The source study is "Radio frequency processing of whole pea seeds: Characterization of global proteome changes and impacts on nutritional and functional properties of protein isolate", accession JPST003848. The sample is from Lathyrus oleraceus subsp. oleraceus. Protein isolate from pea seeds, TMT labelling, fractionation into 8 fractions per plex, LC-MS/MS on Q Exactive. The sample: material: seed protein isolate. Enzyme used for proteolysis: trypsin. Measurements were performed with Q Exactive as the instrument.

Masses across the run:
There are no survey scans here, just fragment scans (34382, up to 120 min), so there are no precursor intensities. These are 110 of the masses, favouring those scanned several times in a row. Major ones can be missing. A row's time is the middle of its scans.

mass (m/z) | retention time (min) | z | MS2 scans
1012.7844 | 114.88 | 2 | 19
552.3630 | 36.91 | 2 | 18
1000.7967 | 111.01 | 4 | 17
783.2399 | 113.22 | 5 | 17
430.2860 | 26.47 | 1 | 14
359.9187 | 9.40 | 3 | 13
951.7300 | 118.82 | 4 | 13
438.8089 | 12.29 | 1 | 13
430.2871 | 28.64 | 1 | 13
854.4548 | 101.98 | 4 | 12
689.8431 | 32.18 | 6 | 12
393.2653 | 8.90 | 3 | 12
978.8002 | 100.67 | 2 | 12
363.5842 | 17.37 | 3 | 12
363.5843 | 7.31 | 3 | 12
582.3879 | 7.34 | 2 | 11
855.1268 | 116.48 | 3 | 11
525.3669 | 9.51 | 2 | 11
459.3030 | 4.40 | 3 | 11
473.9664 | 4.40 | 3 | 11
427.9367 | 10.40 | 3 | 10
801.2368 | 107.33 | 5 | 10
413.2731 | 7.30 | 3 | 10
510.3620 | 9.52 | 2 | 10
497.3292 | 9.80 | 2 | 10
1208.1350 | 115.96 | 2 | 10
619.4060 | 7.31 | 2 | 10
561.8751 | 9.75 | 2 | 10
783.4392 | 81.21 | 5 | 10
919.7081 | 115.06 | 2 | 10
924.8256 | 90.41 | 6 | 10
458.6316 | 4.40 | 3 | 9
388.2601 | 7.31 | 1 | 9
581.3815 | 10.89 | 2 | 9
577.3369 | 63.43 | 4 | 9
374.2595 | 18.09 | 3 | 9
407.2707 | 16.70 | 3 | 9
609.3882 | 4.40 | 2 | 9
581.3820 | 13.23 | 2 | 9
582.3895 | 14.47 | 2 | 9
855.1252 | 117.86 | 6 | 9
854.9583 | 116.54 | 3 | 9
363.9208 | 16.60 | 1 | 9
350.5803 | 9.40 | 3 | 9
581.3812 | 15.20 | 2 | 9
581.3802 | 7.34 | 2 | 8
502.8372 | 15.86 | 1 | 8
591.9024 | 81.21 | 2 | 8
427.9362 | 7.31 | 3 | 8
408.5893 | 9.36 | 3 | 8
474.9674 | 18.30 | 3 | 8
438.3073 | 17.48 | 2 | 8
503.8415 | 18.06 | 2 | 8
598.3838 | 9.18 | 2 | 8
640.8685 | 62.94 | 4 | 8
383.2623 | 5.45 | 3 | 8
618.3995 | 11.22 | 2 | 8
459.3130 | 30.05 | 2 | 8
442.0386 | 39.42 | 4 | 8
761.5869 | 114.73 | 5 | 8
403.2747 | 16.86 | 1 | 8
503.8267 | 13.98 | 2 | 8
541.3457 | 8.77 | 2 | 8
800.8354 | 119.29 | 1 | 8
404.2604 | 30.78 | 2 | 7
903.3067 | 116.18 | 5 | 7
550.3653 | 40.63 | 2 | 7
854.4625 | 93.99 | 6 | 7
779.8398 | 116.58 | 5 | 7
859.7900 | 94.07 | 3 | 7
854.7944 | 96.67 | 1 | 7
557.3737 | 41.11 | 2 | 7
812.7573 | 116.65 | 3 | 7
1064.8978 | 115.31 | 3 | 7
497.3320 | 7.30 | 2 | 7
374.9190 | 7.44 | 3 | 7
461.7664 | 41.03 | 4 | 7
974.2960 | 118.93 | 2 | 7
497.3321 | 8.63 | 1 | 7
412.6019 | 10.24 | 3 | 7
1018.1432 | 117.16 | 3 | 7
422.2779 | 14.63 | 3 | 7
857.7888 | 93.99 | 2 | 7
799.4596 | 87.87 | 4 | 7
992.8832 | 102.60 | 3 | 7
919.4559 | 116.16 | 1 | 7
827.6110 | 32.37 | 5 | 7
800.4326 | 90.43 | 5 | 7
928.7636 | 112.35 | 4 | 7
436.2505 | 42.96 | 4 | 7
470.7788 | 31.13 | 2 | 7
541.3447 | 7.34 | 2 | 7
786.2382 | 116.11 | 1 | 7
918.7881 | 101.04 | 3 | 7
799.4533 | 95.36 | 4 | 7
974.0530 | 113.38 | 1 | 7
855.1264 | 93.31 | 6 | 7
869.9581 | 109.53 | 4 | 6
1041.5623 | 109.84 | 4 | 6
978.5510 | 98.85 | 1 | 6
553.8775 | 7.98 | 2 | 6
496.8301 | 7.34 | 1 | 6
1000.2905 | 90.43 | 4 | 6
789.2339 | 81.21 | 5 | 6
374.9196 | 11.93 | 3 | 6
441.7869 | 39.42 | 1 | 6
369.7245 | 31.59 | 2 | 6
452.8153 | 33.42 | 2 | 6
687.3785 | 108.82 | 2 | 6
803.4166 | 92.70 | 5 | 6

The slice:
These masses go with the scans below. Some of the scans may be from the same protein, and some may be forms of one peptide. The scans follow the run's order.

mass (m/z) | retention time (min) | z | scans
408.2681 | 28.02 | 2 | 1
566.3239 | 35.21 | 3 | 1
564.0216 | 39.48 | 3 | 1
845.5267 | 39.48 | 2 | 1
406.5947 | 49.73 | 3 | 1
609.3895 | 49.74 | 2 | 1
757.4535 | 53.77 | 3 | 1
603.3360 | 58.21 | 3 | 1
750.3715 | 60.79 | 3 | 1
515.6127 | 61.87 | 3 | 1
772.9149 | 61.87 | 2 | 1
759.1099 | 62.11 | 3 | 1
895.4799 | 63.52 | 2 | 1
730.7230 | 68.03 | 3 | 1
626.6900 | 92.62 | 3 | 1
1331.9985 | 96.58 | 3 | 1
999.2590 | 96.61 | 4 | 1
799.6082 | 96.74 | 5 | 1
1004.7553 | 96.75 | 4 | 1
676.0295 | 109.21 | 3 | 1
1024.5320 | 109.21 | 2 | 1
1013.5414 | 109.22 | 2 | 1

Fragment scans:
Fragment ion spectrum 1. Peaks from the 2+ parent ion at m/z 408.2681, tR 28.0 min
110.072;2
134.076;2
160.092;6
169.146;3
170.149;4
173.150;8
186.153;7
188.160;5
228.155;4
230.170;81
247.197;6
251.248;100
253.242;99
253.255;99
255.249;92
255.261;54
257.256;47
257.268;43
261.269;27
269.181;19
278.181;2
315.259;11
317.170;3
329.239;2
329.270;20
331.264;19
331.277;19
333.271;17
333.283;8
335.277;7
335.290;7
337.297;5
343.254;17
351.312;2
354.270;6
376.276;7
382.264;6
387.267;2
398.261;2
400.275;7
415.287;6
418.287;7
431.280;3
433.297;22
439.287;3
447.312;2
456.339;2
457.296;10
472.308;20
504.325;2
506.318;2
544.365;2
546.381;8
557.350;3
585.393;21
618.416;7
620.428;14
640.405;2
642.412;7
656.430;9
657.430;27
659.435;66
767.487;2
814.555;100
Interpretation: not identified

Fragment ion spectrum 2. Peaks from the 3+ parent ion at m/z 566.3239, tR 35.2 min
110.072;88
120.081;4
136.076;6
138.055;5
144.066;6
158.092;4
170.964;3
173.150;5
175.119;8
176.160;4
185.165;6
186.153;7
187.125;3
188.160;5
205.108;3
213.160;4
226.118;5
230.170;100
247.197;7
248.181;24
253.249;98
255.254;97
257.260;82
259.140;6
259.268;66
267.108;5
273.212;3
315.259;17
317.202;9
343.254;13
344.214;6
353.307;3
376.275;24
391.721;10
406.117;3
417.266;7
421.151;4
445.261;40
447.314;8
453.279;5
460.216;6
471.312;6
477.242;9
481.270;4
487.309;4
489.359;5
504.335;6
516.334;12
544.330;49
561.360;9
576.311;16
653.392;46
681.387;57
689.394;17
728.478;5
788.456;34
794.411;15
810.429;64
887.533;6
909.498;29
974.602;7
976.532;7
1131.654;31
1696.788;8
Interpretation: (tmt)-SQVHEVVLVGGSTR
Confidence: very high
Source protein: Heat shock protein hsp70 (hsp70, Q40980)
Ions assigned: y1 = 175.119 | y5 = 477.242 | y6 = 576.311 | y7 = 689.394 | y8 = 788.456 | y9 = 887.533 | b1 = 317.202 | b2 = 445.261 | b3 = 544.330 | b4 = 681.387 | b5 = 810.429 | b6 = 909.498 | y1-NH3 = 158.092 | y2-NH3 = 259.140 | y5-NH3 = 460.216 | a2 = 417.266 | a3 = 516.334 | a4 = 653.392 | immonium H = 110.072 | cleaved tag = 230.170

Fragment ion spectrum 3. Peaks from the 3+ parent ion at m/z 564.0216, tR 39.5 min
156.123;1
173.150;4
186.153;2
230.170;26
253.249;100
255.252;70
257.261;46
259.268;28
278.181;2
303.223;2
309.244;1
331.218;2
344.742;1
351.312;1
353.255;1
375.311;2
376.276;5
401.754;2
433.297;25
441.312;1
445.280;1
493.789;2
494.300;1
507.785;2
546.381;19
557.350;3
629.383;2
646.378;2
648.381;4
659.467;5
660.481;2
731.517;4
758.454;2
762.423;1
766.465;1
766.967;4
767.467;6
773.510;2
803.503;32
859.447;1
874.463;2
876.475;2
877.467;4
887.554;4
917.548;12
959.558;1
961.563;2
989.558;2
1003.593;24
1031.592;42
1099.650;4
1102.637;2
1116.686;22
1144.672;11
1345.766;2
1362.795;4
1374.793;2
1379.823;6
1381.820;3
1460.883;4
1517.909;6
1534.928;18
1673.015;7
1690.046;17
Interpretation: (tmt)-TK(tmt)DNNLLGK(tmt)
Confidence: very high
Source protein: Heat shock protein hsp70 (hsp70, Q40980)
Ions assigned: y1 = 376.276 | y2 = 433.297 | y3 = 546.381 | y4 = 659.467 | y5 = 773.510 | y6 = 887.554 | b1 = 331.218 | b2++ = 344.742 | b3 = 803.503 | b4 = 917.548 | b5 = 1031.592 | b6 = 1144.672 | b7++ = 629.383 | b5-NH3++ = 507.785 | a1 = 303.223 | a2 = 660.481 | a5 = 1003.593 | a6 = 1116.686 | parent = 1690.046 | cleaved tag = 230.170

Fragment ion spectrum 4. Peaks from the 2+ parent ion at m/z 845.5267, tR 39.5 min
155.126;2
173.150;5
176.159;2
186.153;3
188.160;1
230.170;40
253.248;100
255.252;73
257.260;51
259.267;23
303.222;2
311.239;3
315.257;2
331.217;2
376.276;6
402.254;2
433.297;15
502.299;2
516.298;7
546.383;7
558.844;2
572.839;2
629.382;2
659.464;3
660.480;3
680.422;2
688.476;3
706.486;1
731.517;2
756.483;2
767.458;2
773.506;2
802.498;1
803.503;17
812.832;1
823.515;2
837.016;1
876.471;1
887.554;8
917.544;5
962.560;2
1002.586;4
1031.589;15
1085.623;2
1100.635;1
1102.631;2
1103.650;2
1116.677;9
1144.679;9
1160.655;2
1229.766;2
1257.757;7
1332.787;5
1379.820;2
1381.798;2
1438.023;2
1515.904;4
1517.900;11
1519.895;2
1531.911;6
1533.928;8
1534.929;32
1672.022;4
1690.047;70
Same neutral mass as scan 3, at another charge and at about the same time. Recurring here: that scan's b6, b7++, y1, y2, y3, y4, y5 and y6.
Interpretation: (tmt)-TK(tmt)DNNLLGK(tmt)
Confidence: very high
Source protein: Heat shock protein hsp70 (hsp70, Q40980)
Ions assigned: y1 = 376.276 | y2 = 433.297 | y3 = 546.383 | y4 = 659.464 | y5 = 773.506 | y6 = 887.554 | y7 = 1002.586 | y8++ = 680.422 | b1 = 331.217 | b2 = 688.476 | b3 = 803.503 | b4 = 917.544 | b5 = 1031.589 | b5++ = 516.298 | b6 = 1144.679 | b6++ = 572.839 | b7 = 1257.757 | b7++ = 629.382 | y5-NH3 = 756.483 | a1 = 303.222 | a2 = 660.480 | a6 = 1116.677 | a7 = 1229.766 | parent-NH3++ = 837.016 | parent = 1690.047 | cleaved tag = 230.170

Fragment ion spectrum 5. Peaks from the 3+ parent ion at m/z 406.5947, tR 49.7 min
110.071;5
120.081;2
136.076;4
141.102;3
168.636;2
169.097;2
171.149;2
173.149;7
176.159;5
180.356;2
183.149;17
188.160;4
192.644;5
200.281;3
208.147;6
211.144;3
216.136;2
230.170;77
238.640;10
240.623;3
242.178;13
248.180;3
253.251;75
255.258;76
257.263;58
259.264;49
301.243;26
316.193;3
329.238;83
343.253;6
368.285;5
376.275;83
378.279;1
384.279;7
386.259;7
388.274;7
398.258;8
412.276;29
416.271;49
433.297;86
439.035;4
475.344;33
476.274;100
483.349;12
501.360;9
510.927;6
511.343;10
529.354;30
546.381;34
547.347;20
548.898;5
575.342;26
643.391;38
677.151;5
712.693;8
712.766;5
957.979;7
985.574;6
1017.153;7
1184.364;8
Interpretation: (tmt)-VM(ox)VPLGK(tmt)
Confidence: very high
Source protein: GRAM domain-containing protein (KIW84_033158, A0A9D5B3C0)
Ions assigned: y1 = 376.275 | y2 = 433.297 | y3 = 546.381 | b1 = 329.238 | b2 = 476.274 | b3 = 575.342 | y2-NH3 = 416.271 | y3-NH3 = 529.354 | b2-CH4SO = 412.276 | b3-CH4SO = 511.343 | a1 = 301.243 | a3 = 547.347 | PL-CO internal = 183.149 | PL internal = 211.144 | cleaved tag = 230.170

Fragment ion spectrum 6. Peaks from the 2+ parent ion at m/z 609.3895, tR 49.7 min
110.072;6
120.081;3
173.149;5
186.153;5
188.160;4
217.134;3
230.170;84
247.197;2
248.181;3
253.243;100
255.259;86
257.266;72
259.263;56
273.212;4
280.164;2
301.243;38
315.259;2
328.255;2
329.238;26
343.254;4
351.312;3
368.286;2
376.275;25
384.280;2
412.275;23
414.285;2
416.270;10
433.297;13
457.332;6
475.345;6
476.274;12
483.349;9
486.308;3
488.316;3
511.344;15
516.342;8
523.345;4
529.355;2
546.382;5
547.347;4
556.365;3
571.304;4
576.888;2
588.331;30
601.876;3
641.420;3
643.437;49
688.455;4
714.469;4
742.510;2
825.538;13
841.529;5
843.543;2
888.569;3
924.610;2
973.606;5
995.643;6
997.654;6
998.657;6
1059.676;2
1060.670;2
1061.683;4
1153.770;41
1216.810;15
Same neutral mass as scan 5, in a different charge state and at about the same time. Shared peaks include that scan's b1, b2, y1, y2 and y3.
Interpretation: (tmt)-VM(ox)VPLGK(tmt)
Confidence: very high
Source protein: GRAM domain-containing protein (KIW84_033158, A0A9D5B3C0)
Ions assigned: y1 = 376.275 | y2 = 433.297 | y3 = 546.382 | y4 = 643.437 | b1 = 329.238 | b2 = 476.274 | y2-NH3 = 416.270 | y3-NH3 = 529.355 | y6-CH4SO = 825.538 | b2-CH4SO = 412.275 | b3-CH4SO = 511.344 | a1 = 301.243 | a3 = 547.347 | cleaved tag = 230.170

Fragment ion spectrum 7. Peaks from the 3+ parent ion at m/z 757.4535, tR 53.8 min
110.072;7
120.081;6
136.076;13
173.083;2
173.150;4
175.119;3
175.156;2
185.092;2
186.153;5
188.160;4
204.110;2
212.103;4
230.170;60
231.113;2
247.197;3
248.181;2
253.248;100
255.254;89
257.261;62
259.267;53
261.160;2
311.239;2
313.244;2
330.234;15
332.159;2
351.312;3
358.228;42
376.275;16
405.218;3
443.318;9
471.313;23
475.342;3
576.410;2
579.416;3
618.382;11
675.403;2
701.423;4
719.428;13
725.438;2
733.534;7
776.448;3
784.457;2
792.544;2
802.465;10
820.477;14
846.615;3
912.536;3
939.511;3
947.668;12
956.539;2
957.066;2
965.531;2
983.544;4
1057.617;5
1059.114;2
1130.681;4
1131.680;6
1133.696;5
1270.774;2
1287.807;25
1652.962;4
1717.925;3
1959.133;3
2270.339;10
Interpretation: (tmt)-QIFTTYPNETLK(tmt)K(tmt)
Confidence: very high
Source protein: GRAM domain-containing protein (KIW84_033158, A0A9D5B3C0)
Ions assigned: y1 = 376.275 | y2 = 733.534 | y3 = 846.615 | y4 = 947.668 | y7 = 1287.807 | y10 = 1652.962 | y12++ = 957.066 | b1 = 358.228 | b2 = 471.313 | b3 = 618.382 | b4 = 719.428 | b5 = 820.477 | b6 = 983.544 | y7-NH3 = 1270.774 | b4-H2O = 701.423 | b5-H2O = 802.465 | b6-H2O = 965.531 | a1 = 330.234 | a2 = 443.318 | parent = 2270.339 | PNETLK(tmt) internal = 912.536 | immonium F = 120.081 | immonium Y = 136.076 | cleaved tag = 230.170

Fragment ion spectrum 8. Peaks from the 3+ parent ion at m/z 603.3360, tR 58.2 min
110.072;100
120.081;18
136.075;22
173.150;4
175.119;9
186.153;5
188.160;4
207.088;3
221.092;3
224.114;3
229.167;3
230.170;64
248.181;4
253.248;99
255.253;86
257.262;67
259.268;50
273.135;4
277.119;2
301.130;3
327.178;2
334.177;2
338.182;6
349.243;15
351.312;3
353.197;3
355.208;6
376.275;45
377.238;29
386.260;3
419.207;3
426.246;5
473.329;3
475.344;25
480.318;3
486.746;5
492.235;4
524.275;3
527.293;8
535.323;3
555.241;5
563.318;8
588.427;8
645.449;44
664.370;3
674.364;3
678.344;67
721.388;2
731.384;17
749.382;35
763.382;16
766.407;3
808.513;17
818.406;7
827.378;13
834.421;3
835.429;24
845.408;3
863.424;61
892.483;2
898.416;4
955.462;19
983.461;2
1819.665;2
Interpretation: (tmt)-FWDANHYGLVK(tmt)
Confidence: very high
Source protein: Serine-threonine kinase receptor-associated protein (KIW84_010654, A0A9D4YMQ2)
Ions assigned: y1 = 376.275 | y2 = 475.344 | y3 = 588.427 | y4 = 645.449 | y5 = 808.513 | b1 = 377.238 | b2 = 563.318 | b3 = 678.344 | b4 = 749.382 | b5 = 863.424 | b5-H2O = 845.408 | b6-NH3 = 983.461 | b6-NH3++ = 492.235 | a1 = 349.243 | a2 = 535.323 | a4 = 721.388 | a5 = 835.429 | YG internal = 221.092 | HY-CO internal = 273.135 | HY internal = 301.130 | YGL internal = 334.177 | immonium H = 110.072 | immonium F = 120.081 | immonium Y = 136.075 | cleaved tag = 230.170

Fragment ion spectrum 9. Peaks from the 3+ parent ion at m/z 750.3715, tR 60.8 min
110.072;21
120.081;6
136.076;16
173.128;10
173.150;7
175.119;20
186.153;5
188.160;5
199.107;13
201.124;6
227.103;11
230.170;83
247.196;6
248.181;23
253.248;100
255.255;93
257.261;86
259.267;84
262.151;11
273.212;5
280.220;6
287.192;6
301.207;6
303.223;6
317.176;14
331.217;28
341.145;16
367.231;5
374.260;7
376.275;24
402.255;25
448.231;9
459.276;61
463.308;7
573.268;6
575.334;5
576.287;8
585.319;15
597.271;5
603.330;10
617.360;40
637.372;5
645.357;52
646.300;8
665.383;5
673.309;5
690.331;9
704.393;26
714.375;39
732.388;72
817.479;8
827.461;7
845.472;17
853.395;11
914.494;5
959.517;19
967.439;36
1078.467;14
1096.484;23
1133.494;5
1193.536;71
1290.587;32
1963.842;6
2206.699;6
Interpretation: (tmt)-TAGWSLNPPENYNQWSR
Confidence: very high
Source protein: Phytocyanin domain-containing protein (KIW84_044265, A0A9D4XKN2)
Ions assigned: y1 = 175.119 | y2 = 262.151 | y3 = 448.231 | y4 = 576.287 | y5 = 690.331 | y6 = 853.395 | y7 = 967.439 | y8 = 1096.484 | y9 = 1193.536 | y9++ = 597.271 | y10 = 1290.587 | b1 = 331.217 | b2 = 402.255 | b3 = 459.276 | b4 = 645.357 | b5 = 732.388 | b6 = 845.472 | b7 = 959.517 | y5-NH3 = 673.309 | y8-H2O = 1078.467 | b5-H2O = 714.375 | b6-H2O = 827.461 | a1 = 303.223 | a2 = 374.260 | a4 = 617.360 | a5 = 704.393 | a6 = 817.479 | SL-CO internal = 173.128 | PE-CO internal = 199.107 | SL internal = 201.124 | PE internal = 227.103 | PEN internal = 341.145 | immonium Y = 136.076 | cleaved tag = 230.170

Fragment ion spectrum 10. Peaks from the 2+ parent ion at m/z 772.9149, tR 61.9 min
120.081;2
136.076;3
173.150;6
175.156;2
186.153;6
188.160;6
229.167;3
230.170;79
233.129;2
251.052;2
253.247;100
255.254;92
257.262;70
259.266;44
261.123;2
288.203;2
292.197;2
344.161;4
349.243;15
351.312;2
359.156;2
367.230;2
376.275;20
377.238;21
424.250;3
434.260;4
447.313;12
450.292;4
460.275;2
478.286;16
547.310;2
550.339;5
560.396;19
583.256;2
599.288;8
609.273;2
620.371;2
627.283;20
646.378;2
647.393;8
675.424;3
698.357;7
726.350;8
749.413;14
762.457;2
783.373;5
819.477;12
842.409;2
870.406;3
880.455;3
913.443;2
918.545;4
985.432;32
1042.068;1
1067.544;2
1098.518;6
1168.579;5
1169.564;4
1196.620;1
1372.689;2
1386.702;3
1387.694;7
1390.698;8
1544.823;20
Interpretation: [+229.1629]-FTC[+45.9877]VGSDLAK[+229.1629]
Confidence: high
Source protein: DUF985 domain-containing protein (KIW84_040664, A0A9D4X603)
Ions assigned: y1 = 376.275 | y2 = 447.313 | y3 = 560.396 | y4 = 675.424 | y5 = 762.457 | y6 = 819.477 | y7 = 918.545 | y8 = 1067.544 | b1 = 377.238 | b2 = 478.286 | b3 = 627.283 | b4 = 726.350 | b5 = 783.373 | b6 = 870.406 | b7 = 985.432 | b8 = 1098.518 | b2-H2O = 460.275 | b3-H2O = 609.273 | a1 = 349.243 | a2 = 450.292 | a3 = 599.288 | a4 = 698.357 | a6 = 842.409 | parent = 1544.823 | VGSD internal = 359.156 | immonium F = 120.081 | cleaved tag = 230.170

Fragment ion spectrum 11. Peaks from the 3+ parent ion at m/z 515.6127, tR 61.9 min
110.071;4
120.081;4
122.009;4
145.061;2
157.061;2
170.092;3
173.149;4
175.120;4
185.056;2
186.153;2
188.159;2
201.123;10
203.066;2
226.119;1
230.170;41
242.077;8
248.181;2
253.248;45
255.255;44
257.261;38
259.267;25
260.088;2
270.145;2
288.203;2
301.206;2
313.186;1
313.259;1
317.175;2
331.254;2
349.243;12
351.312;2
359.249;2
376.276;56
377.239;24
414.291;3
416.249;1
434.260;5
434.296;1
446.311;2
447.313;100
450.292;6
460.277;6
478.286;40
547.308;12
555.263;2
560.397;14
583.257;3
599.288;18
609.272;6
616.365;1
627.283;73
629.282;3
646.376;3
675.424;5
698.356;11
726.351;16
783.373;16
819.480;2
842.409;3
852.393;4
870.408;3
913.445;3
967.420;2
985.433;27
The same neutral mass as scan 10, at another charge and at about the same time. Recurring here: that scan's b5, b6, b7, y1, y2, y3, y4 and y6.
Interpretation: [+229.1629]-FTC[+45.9877]VGSDLAK[+229.1629]
Confidence: high
Source protein: DUF985 domain-containing protein (KIW84_040664, A0A9D4X603)
Ions assigned: y1 = 376.276 | y2 = 447.313 | y3 = 560.397 | y4 = 675.424 | y6 = 819.480 | b1 = 377.239 | b2 = 478.286 | b3 = 627.283 | b4 = 726.351 | b5 = 783.373 | b6 = 870.408 | b7 = 985.433 | y1-NH3 = 359.249 | b2-H2O = 460.277 | b3-H2O = 609.272 | b6-H2O = 852.393 | b7-H2O = 967.420 | a1 = 349.243 | a2 = 450.292 | a3 = 599.288 | a4 = 698.356 | a6 = 842.409 | GS internal = 145.061 | SD-H2O internal = 185.056 | SD internal = 203.066 | GSD-H2O internal = 242.077 | GSD internal = 260.088 | immonium F = 120.081 | cleaved tag = 230.170

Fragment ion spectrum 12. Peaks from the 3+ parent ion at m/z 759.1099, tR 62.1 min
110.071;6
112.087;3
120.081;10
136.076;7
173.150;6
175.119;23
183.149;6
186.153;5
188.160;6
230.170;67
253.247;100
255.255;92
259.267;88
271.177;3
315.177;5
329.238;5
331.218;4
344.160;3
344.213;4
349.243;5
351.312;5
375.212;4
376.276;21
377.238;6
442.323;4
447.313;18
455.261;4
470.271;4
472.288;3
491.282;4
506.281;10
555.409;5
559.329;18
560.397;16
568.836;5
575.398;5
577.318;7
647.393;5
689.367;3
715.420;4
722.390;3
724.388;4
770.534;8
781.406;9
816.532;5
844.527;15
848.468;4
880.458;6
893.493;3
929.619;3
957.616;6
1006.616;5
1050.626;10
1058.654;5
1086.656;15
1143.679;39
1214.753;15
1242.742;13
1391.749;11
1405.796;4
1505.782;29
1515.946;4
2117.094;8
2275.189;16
Interpretation: [+229.1629]-QK[+229.1629]ELEGVC[+45.9877]NPIIAK[+229.1629]
Confidence: high
Source protein: Heat shock protein hsp70 (hsp70, Q40980)
Ions assigned: y1 = 376.276 | y2 = 447.313 | y3 = 560.397 | y5 = 770.534 | b3 = 844.527 | b4 = 957.616 | b5 = 1086.656 | b6 = 1143.679 | b7 = 1242.742 | b8 = 1391.749 | b9 = 1505.782 | b2-H2O++ = 349.243 | a3 = 816.532 | a4 = 929.619 | a5 = 1058.654 | a7 = 1214.753 | cleaved tag = 230.170

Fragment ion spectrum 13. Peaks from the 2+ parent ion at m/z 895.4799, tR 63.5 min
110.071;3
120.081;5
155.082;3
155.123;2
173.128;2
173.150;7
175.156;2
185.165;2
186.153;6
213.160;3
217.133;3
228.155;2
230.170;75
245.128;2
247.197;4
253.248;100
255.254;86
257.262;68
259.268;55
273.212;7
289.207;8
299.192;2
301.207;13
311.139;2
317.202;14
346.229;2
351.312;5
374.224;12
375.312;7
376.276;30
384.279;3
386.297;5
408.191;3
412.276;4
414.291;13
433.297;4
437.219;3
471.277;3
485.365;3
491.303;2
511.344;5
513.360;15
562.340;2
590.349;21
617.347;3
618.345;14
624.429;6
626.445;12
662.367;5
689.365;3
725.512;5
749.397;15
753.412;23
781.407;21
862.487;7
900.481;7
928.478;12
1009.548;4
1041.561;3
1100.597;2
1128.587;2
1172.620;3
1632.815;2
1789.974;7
Interpretation: (tmt)-SGPFYFISGNDK(tmt)
Confidence: very high
Source protein: Phytocyanin domain-containing protein (KIW84_044265, A0A9D4XKN2)
Ions assigned: y1 = 376.276 | y2 = 491.303 | y4 = 662.367 | y5 = 749.397 | y6 = 862.487 | y7 = 1009.548 | y8 = 1172.620 | b1 = 317.202 | b2 = 374.224 | b3 = 471.277 | b4 = 618.345 | b5 = 781.407 | b6 = 928.478 | b7 = 1041.561 | b8 = 1128.587 | a1 = 289.207 | a2 = 346.229 | a4 = 590.349 | a5 = 753.412 | a6 = 900.481 | a8 = 1100.597 | PFY internal = 408.191 | immonium F = 120.081 | cleaved tag = 230.170

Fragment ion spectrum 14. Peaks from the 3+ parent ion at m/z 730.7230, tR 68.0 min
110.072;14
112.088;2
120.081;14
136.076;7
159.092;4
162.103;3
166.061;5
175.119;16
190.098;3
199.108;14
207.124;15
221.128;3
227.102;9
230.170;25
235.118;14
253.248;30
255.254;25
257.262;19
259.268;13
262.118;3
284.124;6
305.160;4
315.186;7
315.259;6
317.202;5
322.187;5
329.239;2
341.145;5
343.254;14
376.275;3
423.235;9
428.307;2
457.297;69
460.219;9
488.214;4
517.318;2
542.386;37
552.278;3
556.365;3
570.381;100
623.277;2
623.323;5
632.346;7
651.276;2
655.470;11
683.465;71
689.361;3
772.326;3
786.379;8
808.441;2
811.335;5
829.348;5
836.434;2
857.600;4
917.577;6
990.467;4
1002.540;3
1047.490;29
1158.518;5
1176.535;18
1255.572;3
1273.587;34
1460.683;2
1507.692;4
Interpretation: (tmt)-LNLLPHPEGGFYAETFR
Confidence: very high
Source protein: DUF985 domain-containing protein (KIW84_040664, A0A9D4X603)
Ions assigned: y1 = 175.119 | y2 = 322.187 | y3 = 423.235 | y4 = 552.278 | y6 = 786.379 | y8 = 990.467 | y9 = 1047.490 | y10 = 1176.535 | y11 = 1273.587 | y13 = 1507.692 | b1 = 343.254 | b2 = 457.297 | b3 = 570.381 | b4 = 683.465 | b6 = 917.577 | y2-NH3 = 305.160 | y10-H2O = 1158.518 | y11-H2O = 1255.572 | a1 = 315.259 | a3 = 542.386 | a4 = 655.470 | PE-CO internal = 199.108 | PH-CO internal = 207.124 | PE internal = 227.102 | PH internal = 235.118 | GGF internal = 262.118 | PEG internal = 284.124 | PEGG internal = 341.145 | PEGGF internal = 488.214 | PEGGFY internal = 651.276 | immonium H = 110.072 | immonium R-NH3 = 112.088 | immonium F = 120.081 | immonium Y = 136.076 | cleaved tag = 230.170

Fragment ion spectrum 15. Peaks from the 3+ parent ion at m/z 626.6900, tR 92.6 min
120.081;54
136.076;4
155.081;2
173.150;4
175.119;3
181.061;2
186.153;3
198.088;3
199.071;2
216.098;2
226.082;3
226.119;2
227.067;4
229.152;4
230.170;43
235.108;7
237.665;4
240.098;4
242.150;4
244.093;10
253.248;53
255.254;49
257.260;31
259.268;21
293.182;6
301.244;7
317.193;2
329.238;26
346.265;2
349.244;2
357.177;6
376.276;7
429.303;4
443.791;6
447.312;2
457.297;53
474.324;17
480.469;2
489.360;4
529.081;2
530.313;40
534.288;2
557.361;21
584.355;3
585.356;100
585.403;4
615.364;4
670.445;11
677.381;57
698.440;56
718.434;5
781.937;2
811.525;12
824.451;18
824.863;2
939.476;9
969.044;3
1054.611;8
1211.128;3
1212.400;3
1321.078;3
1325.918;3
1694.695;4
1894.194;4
Interpretation: (tmt)-VQQLLQDFFN(-nh3)GK(tmt)
Confidence: moderate
Source protein: Heat shock protein hsp70 (hsp70, Q40980), if the peptide is right
Ions assigned: y1 = 376.276 | y3 = 530.313 | y4 = 677.381 | y5 = 824.451 | y6 = 939.476 | b1 = 329.238 | b2 = 457.297 | b3 = 585.356 | b4 = 698.440 | b5 = 811.525 | b7 = 1054.611 | a1 = 301.244 | a2 = 429.303 | a3 = 557.361 | a4 = 670.445 | QD-CO internal = 216.098 | QL internal = 242.150 | QD internal = 244.093 | LQD internal = 357.177 | immonium F = 120.081 | cleaved tag = 230.170

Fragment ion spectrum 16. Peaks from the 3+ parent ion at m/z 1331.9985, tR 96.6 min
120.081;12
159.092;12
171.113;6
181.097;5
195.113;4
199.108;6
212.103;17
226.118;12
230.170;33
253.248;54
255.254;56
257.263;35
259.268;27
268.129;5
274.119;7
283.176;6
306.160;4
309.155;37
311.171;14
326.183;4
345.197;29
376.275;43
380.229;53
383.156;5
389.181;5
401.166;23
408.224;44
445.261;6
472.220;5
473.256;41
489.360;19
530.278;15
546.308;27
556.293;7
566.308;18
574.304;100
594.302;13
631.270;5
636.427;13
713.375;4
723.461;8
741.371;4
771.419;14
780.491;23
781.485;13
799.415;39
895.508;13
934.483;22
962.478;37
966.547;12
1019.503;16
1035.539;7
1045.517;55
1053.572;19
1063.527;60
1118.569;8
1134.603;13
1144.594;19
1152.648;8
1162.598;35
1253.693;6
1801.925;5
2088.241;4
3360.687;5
Interpretation: (tmt)-DQTPQYTVPPNVWFGSFPTSDFTVSADGSFLK(tmt)
Confidence: very high
Source protein: DUF985 domain-containing protein (KIW84_040664, A0A9D4X603)
Ions assigned: y1 = 376.275 | y2 = 489.360 | y3 = 636.427 | y4 = 723.461 | y6 = 895.508 | y7 = 966.547 | y8 = 1053.572 | y9 = 1152.648 | y10 = 1253.693 | b1 = 345.197 | b2 = 473.256 | b3 = 574.304 | b5 = 799.415 | b6 = 962.478 | b7 = 1063.527 | b8 = 1162.598 | b3-H2O = 556.293 | b7-H2O = 1045.517 | a2 = 445.261 | a3 = 546.308 | a5 = 771.419 | a6 = 934.483 | a8 = 1134.603 | TP-CO internal = 171.113 | TP-H2O internal = 181.097 | PP internal = 195.113 | TP internal = 199.108 | PN internal = 212.103 | PQ internal = 226.118 | PPN internal = 309.155 | PNV internal = 311.171 | PQY internal = 389.181 | PTSD internal = 401.166 | VPPN internal = 408.224 | PPNVW internal = 594.302 | PPNVWF internal = 741.371 | immonium F = 120.081 | immonium W = 159.092 | cleaved tag = 230.170

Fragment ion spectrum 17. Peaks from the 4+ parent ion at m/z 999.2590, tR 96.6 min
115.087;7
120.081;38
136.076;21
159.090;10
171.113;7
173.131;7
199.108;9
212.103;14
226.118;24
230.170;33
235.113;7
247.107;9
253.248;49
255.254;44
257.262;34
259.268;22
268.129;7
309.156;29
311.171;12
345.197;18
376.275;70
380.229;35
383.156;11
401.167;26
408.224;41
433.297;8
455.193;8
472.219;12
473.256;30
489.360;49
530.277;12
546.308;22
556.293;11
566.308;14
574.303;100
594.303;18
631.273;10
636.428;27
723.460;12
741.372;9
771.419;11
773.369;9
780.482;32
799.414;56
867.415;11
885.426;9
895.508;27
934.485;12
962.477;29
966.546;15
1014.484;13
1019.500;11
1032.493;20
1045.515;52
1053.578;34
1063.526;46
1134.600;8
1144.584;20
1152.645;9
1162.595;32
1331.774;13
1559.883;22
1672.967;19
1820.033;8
Same neutral mass as scan 16, in a different charge state and at about the same time. Recurring here: scan 16's y1, y2, y3, y4, y6, y7, y8 and y9.
Interpretation: (tmt)-DQTPQYTVPPNVWFGSFPTSDFTVSADGSFLK(tmt)
Confidence: very high
Source protein: DUF985 domain-containing protein (KIW84_040664, A0A9D4X603)
Ions assigned: y1 = 376.275 | y2 = 489.360 | y3 = 636.428 | y4 = 723.460 | y5 = 780.482 | y6 = 895.508 | y7 = 966.546 | y8 = 1053.578 | y9 = 1152.645 | b1 = 345.197 | b2 = 473.256 | b3 = 574.303 | b5 = 799.414 | b6 = 962.477 | b7 = 1063.526 | b8 = 1162.595 | b3-H2O = 556.293 | b7-H2O = 1045.515 | b8-H2O = 1144.584 | a3 = 546.308 | a5 = 771.419 | a6 = 934.485 | a8 = 1134.600 | TP-CO internal = 171.113 | TP internal = 199.108 | PN internal = 212.103 | PQ internal = 226.118 | PPN internal = 309.156 | PNV internal = 311.171 | PTSD internal = 401.167 | VPPN internal = 408.224 | PPNVW internal = 594.303 | PPNVWF internal = 741.372 | immonium F = 120.081 | immonium Y = 136.076 | immonium W = 159.090 | cleaved tag = 230.170

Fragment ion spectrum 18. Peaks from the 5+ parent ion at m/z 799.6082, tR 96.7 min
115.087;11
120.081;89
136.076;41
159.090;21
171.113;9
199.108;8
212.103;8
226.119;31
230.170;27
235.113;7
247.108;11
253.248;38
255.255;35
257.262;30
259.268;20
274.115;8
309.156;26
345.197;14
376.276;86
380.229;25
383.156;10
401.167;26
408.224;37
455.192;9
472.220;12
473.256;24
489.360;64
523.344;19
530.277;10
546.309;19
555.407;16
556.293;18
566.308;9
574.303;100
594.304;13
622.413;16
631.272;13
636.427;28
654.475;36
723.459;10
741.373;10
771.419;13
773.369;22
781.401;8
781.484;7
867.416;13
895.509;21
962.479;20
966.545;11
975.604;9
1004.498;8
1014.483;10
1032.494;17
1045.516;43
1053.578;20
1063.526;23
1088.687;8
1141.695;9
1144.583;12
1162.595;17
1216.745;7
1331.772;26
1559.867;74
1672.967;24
The same neutral mass as scan 17, in a different charge state and at about the same time. Shared peaks include scan 17's b8, y1, y2, y3, y4, y6, y7 and y8.
Interpretation: (tmt)-DQTPQYTVPPNVWFGSFPTSDFTVSADGSFLK(tmt)
Confidence: high
Source protein: DUF985 domain-containing protein (KIW84_040664, A0A9D4X603)
Ions assigned: y1 = 376.276 | y2 = 489.360 | y3 = 636.427 | y4 = 723.459 | y6 = 895.509 | y7 = 966.545 | y8 = 1053.578 | b1 = 345.197 | b2 = 473.256 | b3 = 574.303 | b6 = 962.479 | b7 = 1063.526 | b8 = 1162.595 | b3-H2O = 556.293 | b5-H2O = 781.401 | b7-H2O = 1045.516 | b8-H2O = 1144.583 | a3 = 546.309 | TP-CO internal = 171.113 | TP internal = 199.108 | PN internal = 212.103 | PQ internal = 226.119 | PPN internal = 309.156 | PTSD internal = 401.167 | VPPN internal = 408.224 | PPNVW internal = 594.304 | PPNVWF internal = 741.373 | immonium F = 120.081 | immonium Y = 136.076 | immonium W = 159.090 | cleaved tag = 230.170

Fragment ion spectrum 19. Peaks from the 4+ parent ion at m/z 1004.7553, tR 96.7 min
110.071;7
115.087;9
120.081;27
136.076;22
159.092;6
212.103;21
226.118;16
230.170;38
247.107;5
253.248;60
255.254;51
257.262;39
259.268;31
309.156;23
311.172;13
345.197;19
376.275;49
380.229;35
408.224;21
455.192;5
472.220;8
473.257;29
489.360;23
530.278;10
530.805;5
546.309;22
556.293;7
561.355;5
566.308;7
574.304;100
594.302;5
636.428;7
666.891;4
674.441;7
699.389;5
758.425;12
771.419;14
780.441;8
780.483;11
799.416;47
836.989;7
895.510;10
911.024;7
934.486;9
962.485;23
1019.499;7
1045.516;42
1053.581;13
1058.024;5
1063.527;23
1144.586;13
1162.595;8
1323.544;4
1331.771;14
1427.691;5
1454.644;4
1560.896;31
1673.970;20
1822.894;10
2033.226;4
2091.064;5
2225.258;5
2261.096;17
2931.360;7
Interpretation: (tmt)-DQTPQYTVPPNVWFGSFPTSDFTVSADGSFLK(tmt) plus a sodium ion in place of a proton (+21.982 Da), site not determined
Confidence: low
Source protein: DUF985 domain-containing protein (KIW84_040664, A0A9D4X603), if the peptide is right
Ions assigned: y1 = 376.275 | y2 = 489.360 | y3 = 636.428 | y5 = 780.483 | y6 = 895.510 | y8 = 1053.581 | y15 = 1822.894 | y19 = 2261.096 | y24++ = 1427.691 | b1 = 345.197 | b2 = 473.257 | b3 = 574.304 | b5 = 799.416 | b6 = 962.485 | b7 = 1063.527 | b8 = 1162.595 | b3-H2O = 556.293 | b7-H2O = 1045.516 | b8-H2O = 1144.586 | a3 = 546.309 | a5 = 771.419 | a6 = 934.486 | PN internal = 212.103 | PQ internal = 226.118 | PPN internal = 309.156 | PNV internal = 311.172 | VPPN internal = 408.224 | PPNVW internal = 594.302 | immonium F = 120.081 | immonium Y = 136.076 | immonium W = 159.092 | cleaved tag = 230.170

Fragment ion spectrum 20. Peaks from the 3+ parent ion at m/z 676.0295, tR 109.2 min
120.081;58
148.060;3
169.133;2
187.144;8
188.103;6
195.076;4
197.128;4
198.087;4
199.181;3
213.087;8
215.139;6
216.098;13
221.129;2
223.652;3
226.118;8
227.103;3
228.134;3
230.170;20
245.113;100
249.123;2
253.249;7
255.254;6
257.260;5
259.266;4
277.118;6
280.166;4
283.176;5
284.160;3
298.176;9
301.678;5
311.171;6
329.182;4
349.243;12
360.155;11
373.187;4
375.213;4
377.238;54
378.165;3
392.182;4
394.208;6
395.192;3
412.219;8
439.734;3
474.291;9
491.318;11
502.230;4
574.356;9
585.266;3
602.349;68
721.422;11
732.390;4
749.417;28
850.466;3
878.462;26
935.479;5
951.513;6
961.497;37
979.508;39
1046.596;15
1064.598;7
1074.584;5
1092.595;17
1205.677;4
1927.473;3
Interpretation: (tmt)-FPQFETLINTLTFPE
Confidence: very high
Source protein: DUF985 domain-containing protein (KIW84_040664, A0A9D4X603)
Ions assigned: y1 = 148.060 | y2 = 245.113 | y3 = 392.182 | b1 = 377.238 | b2 = 474.291 | b3 = 602.349 | b4 = 749.417 | b5 = 878.462 | b6 = 979.508 | b7 = 1092.595 | b8 = 1205.677 | y2-H2O = 227.103 | b4-NH3 = 732.390 | b6-H2O = 961.497 | b7-H2O = 1074.584 | a1 = 349.243 | a3 = 574.356 | a4 = 721.422 | a5 = 850.466 | a6 = 951.513 | a7 = 1064.598 | TL-CO internal = 187.144 | NT-CO internal = 188.103 | TL-H2O internal = 197.128 | NT-H2O internal = 198.087 | TL internal = 215.139 | NT internal = 216.098 | TF-CO internal = 221.129 | PQ internal = 226.118 | IN internal = 228.134 | TF internal = 249.123 | FE internal = 277.118 | INT-H2O internal = 311.171 | INT internal = 329.182 | FET-H2O internal = 360.155 | PQF internal = 373.187 | FET internal = 378.165 | PQFE internal = 502.230 | immonium F = 120.081 | cleaved tag = 230.170

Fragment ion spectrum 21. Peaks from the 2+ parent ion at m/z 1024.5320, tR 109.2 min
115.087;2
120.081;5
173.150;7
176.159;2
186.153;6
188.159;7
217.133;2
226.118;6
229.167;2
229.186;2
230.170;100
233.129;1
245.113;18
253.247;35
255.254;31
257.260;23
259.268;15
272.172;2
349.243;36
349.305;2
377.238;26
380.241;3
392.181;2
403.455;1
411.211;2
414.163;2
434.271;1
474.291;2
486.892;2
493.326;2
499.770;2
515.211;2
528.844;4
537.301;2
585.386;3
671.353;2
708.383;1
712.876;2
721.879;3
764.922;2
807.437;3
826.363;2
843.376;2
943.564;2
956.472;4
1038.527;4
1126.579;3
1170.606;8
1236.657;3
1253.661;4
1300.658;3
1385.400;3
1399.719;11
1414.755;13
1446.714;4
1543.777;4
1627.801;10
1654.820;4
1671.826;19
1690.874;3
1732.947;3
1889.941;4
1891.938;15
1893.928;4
Compared with scan 20, this peptide measures about 21.98 Da heavier. Recurring here: that scan's b1 and b2. Shifted by that mass: scan 20's y3 to 414.163.
Interpretation: (tmt)-FPQFETLINTLTFPE + a sodium ion in place of a proton (+21.982 Da) (site open)
Confidence: high
Source protein: DUF985 domain-containing protein (KIW84_040664, A0A9D4X603)
Ions assigned: y3 = 414.163 | y4 = 515.211 | y8 = 956.472 | y10 = 1170.606 | y12 = 1446.714 | y14 = 1671.826 | b1 = 377.238 | b2 = 474.291 | y7-NH3 = 826.363 | a1 = 349.243 | immonium F = 120.081 | cleaved tag = 230.170

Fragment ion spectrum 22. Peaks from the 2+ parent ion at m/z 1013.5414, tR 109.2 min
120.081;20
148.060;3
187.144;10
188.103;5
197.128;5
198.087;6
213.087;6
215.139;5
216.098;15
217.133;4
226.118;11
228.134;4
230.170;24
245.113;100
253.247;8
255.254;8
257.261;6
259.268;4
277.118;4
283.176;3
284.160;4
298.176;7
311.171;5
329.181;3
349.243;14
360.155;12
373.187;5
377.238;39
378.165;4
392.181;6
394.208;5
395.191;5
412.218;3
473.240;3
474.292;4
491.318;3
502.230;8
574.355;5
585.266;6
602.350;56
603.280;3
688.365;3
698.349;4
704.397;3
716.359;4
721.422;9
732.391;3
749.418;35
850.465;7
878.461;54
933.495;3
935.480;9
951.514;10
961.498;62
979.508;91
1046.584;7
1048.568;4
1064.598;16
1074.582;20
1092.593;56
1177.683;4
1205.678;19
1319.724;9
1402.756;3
Same neutral mass as scan 20, in a different charge state and at about the same time. The peaks in common include scan 20's b4, b5, b6, b7, b8, y1, y2 and y3.
Interpretation: (tmt)-FPQFETLINTLTFPE
Confidence: very high
Source protein: DUF985 domain-containing protein (KIW84_040664, A0A9D4X603)
Ions assigned: y1 = 148.060 | y2 = 245.113 | y3 = 392.181 | b1 = 377.238 | b2 = 474.292 | b3 = 602.350 | b4 = 749.418 | b5 = 878.461 | b6 = 979.508 | b7 = 1092.593 | b8 = 1205.678 | b9 = 1319.724 | b4-NH3 = 732.391 | b6-H2O = 961.498 | b7-H2O = 1074.582 | b10-H2O = 1402.756 | a1 = 349.243 | a3 = 574.355 | a4 = 721.422 | a5 = 850.465 | a6 = 951.514 | a7 = 1064.598 | a8 = 1177.683 | TL-CO internal = 187.144 | NT-CO internal = 188.103 | TL-H2O internal = 197.128 | NT-H2O internal = 198.087 | TL internal = 215.139 | NT internal = 216.098 | PQ internal = 226.118 | IN internal = 228.134 | FE internal = 277.118 | INT-H2O internal = 311.171 | INT internal = 329.181 | FET-H2O internal = 360.155 | PQF internal = 373.187 | FET internal = 378.165 | PQFE internal = 502.230 | PQFET internal = 603.280 | PQFETL internal = 716.359 | immonium F = 120.081 | cleaved tag = 230.170

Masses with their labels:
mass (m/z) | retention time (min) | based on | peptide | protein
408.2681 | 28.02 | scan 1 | unknown | -
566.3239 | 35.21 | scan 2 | (tmt)-SQVHEVVLVGGSTR | hsp70
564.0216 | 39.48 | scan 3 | (tmt)-TK(tmt)DNNLLGK(tmt) | hsp70
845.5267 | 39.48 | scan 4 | (tmt)-TK(tmt)DNNLLGK(tmt) | hsp70
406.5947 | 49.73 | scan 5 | (tmt)-VM(ox)VPLGK(tmt) | GRAM domain-containing protein (A0A9D5B3C0)
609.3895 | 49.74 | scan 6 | (tmt)-VM(ox)VPLGK(tmt) | GRAM domain-containing protein (A0A9D5B3C0)
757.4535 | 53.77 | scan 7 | (tmt)-QIFTTYPNETLK(tmt)K(tmt) | GRAM domain-containing protein (A0A9D5B3C0)
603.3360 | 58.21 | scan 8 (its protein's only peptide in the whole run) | (tmt)-FWDANHYGLVK(tmt) | Serine-threonine kinase receptor-associated protein (A0A9D4YMQ2) (rests on one peptide)
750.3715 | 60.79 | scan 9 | (tmt)-TAGWSLNPPENYNQWSR | Phytocyanin domain-containing protein (A0A9D4XKN2)
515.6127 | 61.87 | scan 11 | [+229.1629]-FTC[+45.9877]VGSDLAK[+229.1629] | DUF985 domain-containing protein (A0A9D4X603)
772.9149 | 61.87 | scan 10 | [+229.1629]-FTC[+45.9877]VGSDLAK[+229.1629] | DUF985 domain-containing protein (A0A9D4X603)
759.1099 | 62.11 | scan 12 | [+229.1629]-QK[+229.1629]ELEGVC[+45.9877]NPIIAK[+229.1629] | hsp70
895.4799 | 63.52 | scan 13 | (tmt)-SGPFYFISGNDK(tmt) | Phytocyanin domain-containing protein (A0A9D4XKN2)
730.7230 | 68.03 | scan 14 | (tmt)-LNLLPHPEGGFYAETFR | DUF985 domain-containing protein (A0A9D4X603)
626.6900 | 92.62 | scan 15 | (tmt)-VQQLLQDFFN(-nh3)GK(tmt) (uncertain) | hsp70, if the peptide is right
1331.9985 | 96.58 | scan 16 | (tmt)-DQTPQYTVPPNVWFGSFPTSDFTVSADGSFLK(tmt) | DUF985 domain-containing protein (A0A9D4X603)
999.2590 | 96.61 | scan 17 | (tmt)-DQTPQYTVPPNVWFGSFPTSDFTVSADGSFLK(tmt) | DUF985 domain-containing protein (A0A9D4X603)
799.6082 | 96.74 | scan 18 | (tmt)-DQTPQYTVPPNVWFGSFPTSDFTVSADGSFLK(tmt) | DUF985 domain-containing protein (A0A9D4X603)
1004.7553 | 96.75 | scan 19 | (tmt)-DQTPQYTVPPNVWFGSFPTSDFTVSADGSFLK(tmt) plus a sodium ion in place of a proton (+21.982 Da), site not determined (only a guess) | DUF985 domain-containing protein (A0A9D4X603), if the peptide is right
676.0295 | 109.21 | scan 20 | (tmt)-FPQFETLINTLTFPE | DUF985 domain-containing protein (A0A9D4X603)
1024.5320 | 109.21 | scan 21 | (tmt)-FPQFETLINTLTFPE with a sodium ion in place of a proton (+21.982 Da); the site is not settled | DUF985 domain-containing protein (A0A9D4X603)
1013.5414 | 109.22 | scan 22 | (tmt)-FPQFETLINTLTFPE | DUF985 domain-containing protein (A0A9D4X603)

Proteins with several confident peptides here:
- Scans 2, 3, 4 and 12: 3 peptides of Heat shock protein hsp70 (hsp70, Q40980). These scans cover residues 334-347, 455-463 and 601-614 of its 648 residues. Scan 15 may belong here too.
- Scans 5, 6 and 7: 2 peptides of GRAM domain-containing protein (KIW84_033158, A0A9D5B3C0). These scans cover residues 153-165 and 213-219 of its 280 residues.
- Scans 9 and 13: 2 peptides of Phytocyanin domain-containing protein (KIW84_044265, A0A9D4XKN2). These scans cover residues 27-43 and 96-107 of its 245 residues.
- Scans 10, 11, 14, 16, 17, 18, 20, 21 and 22: 4 peptides of DUF985 domain-containing protein (KIW84_040664, A0A9D4X603). These scans cover residues 12-28, 96-137 and 175-189 of its 189 residues. Scan 19 may belong here too.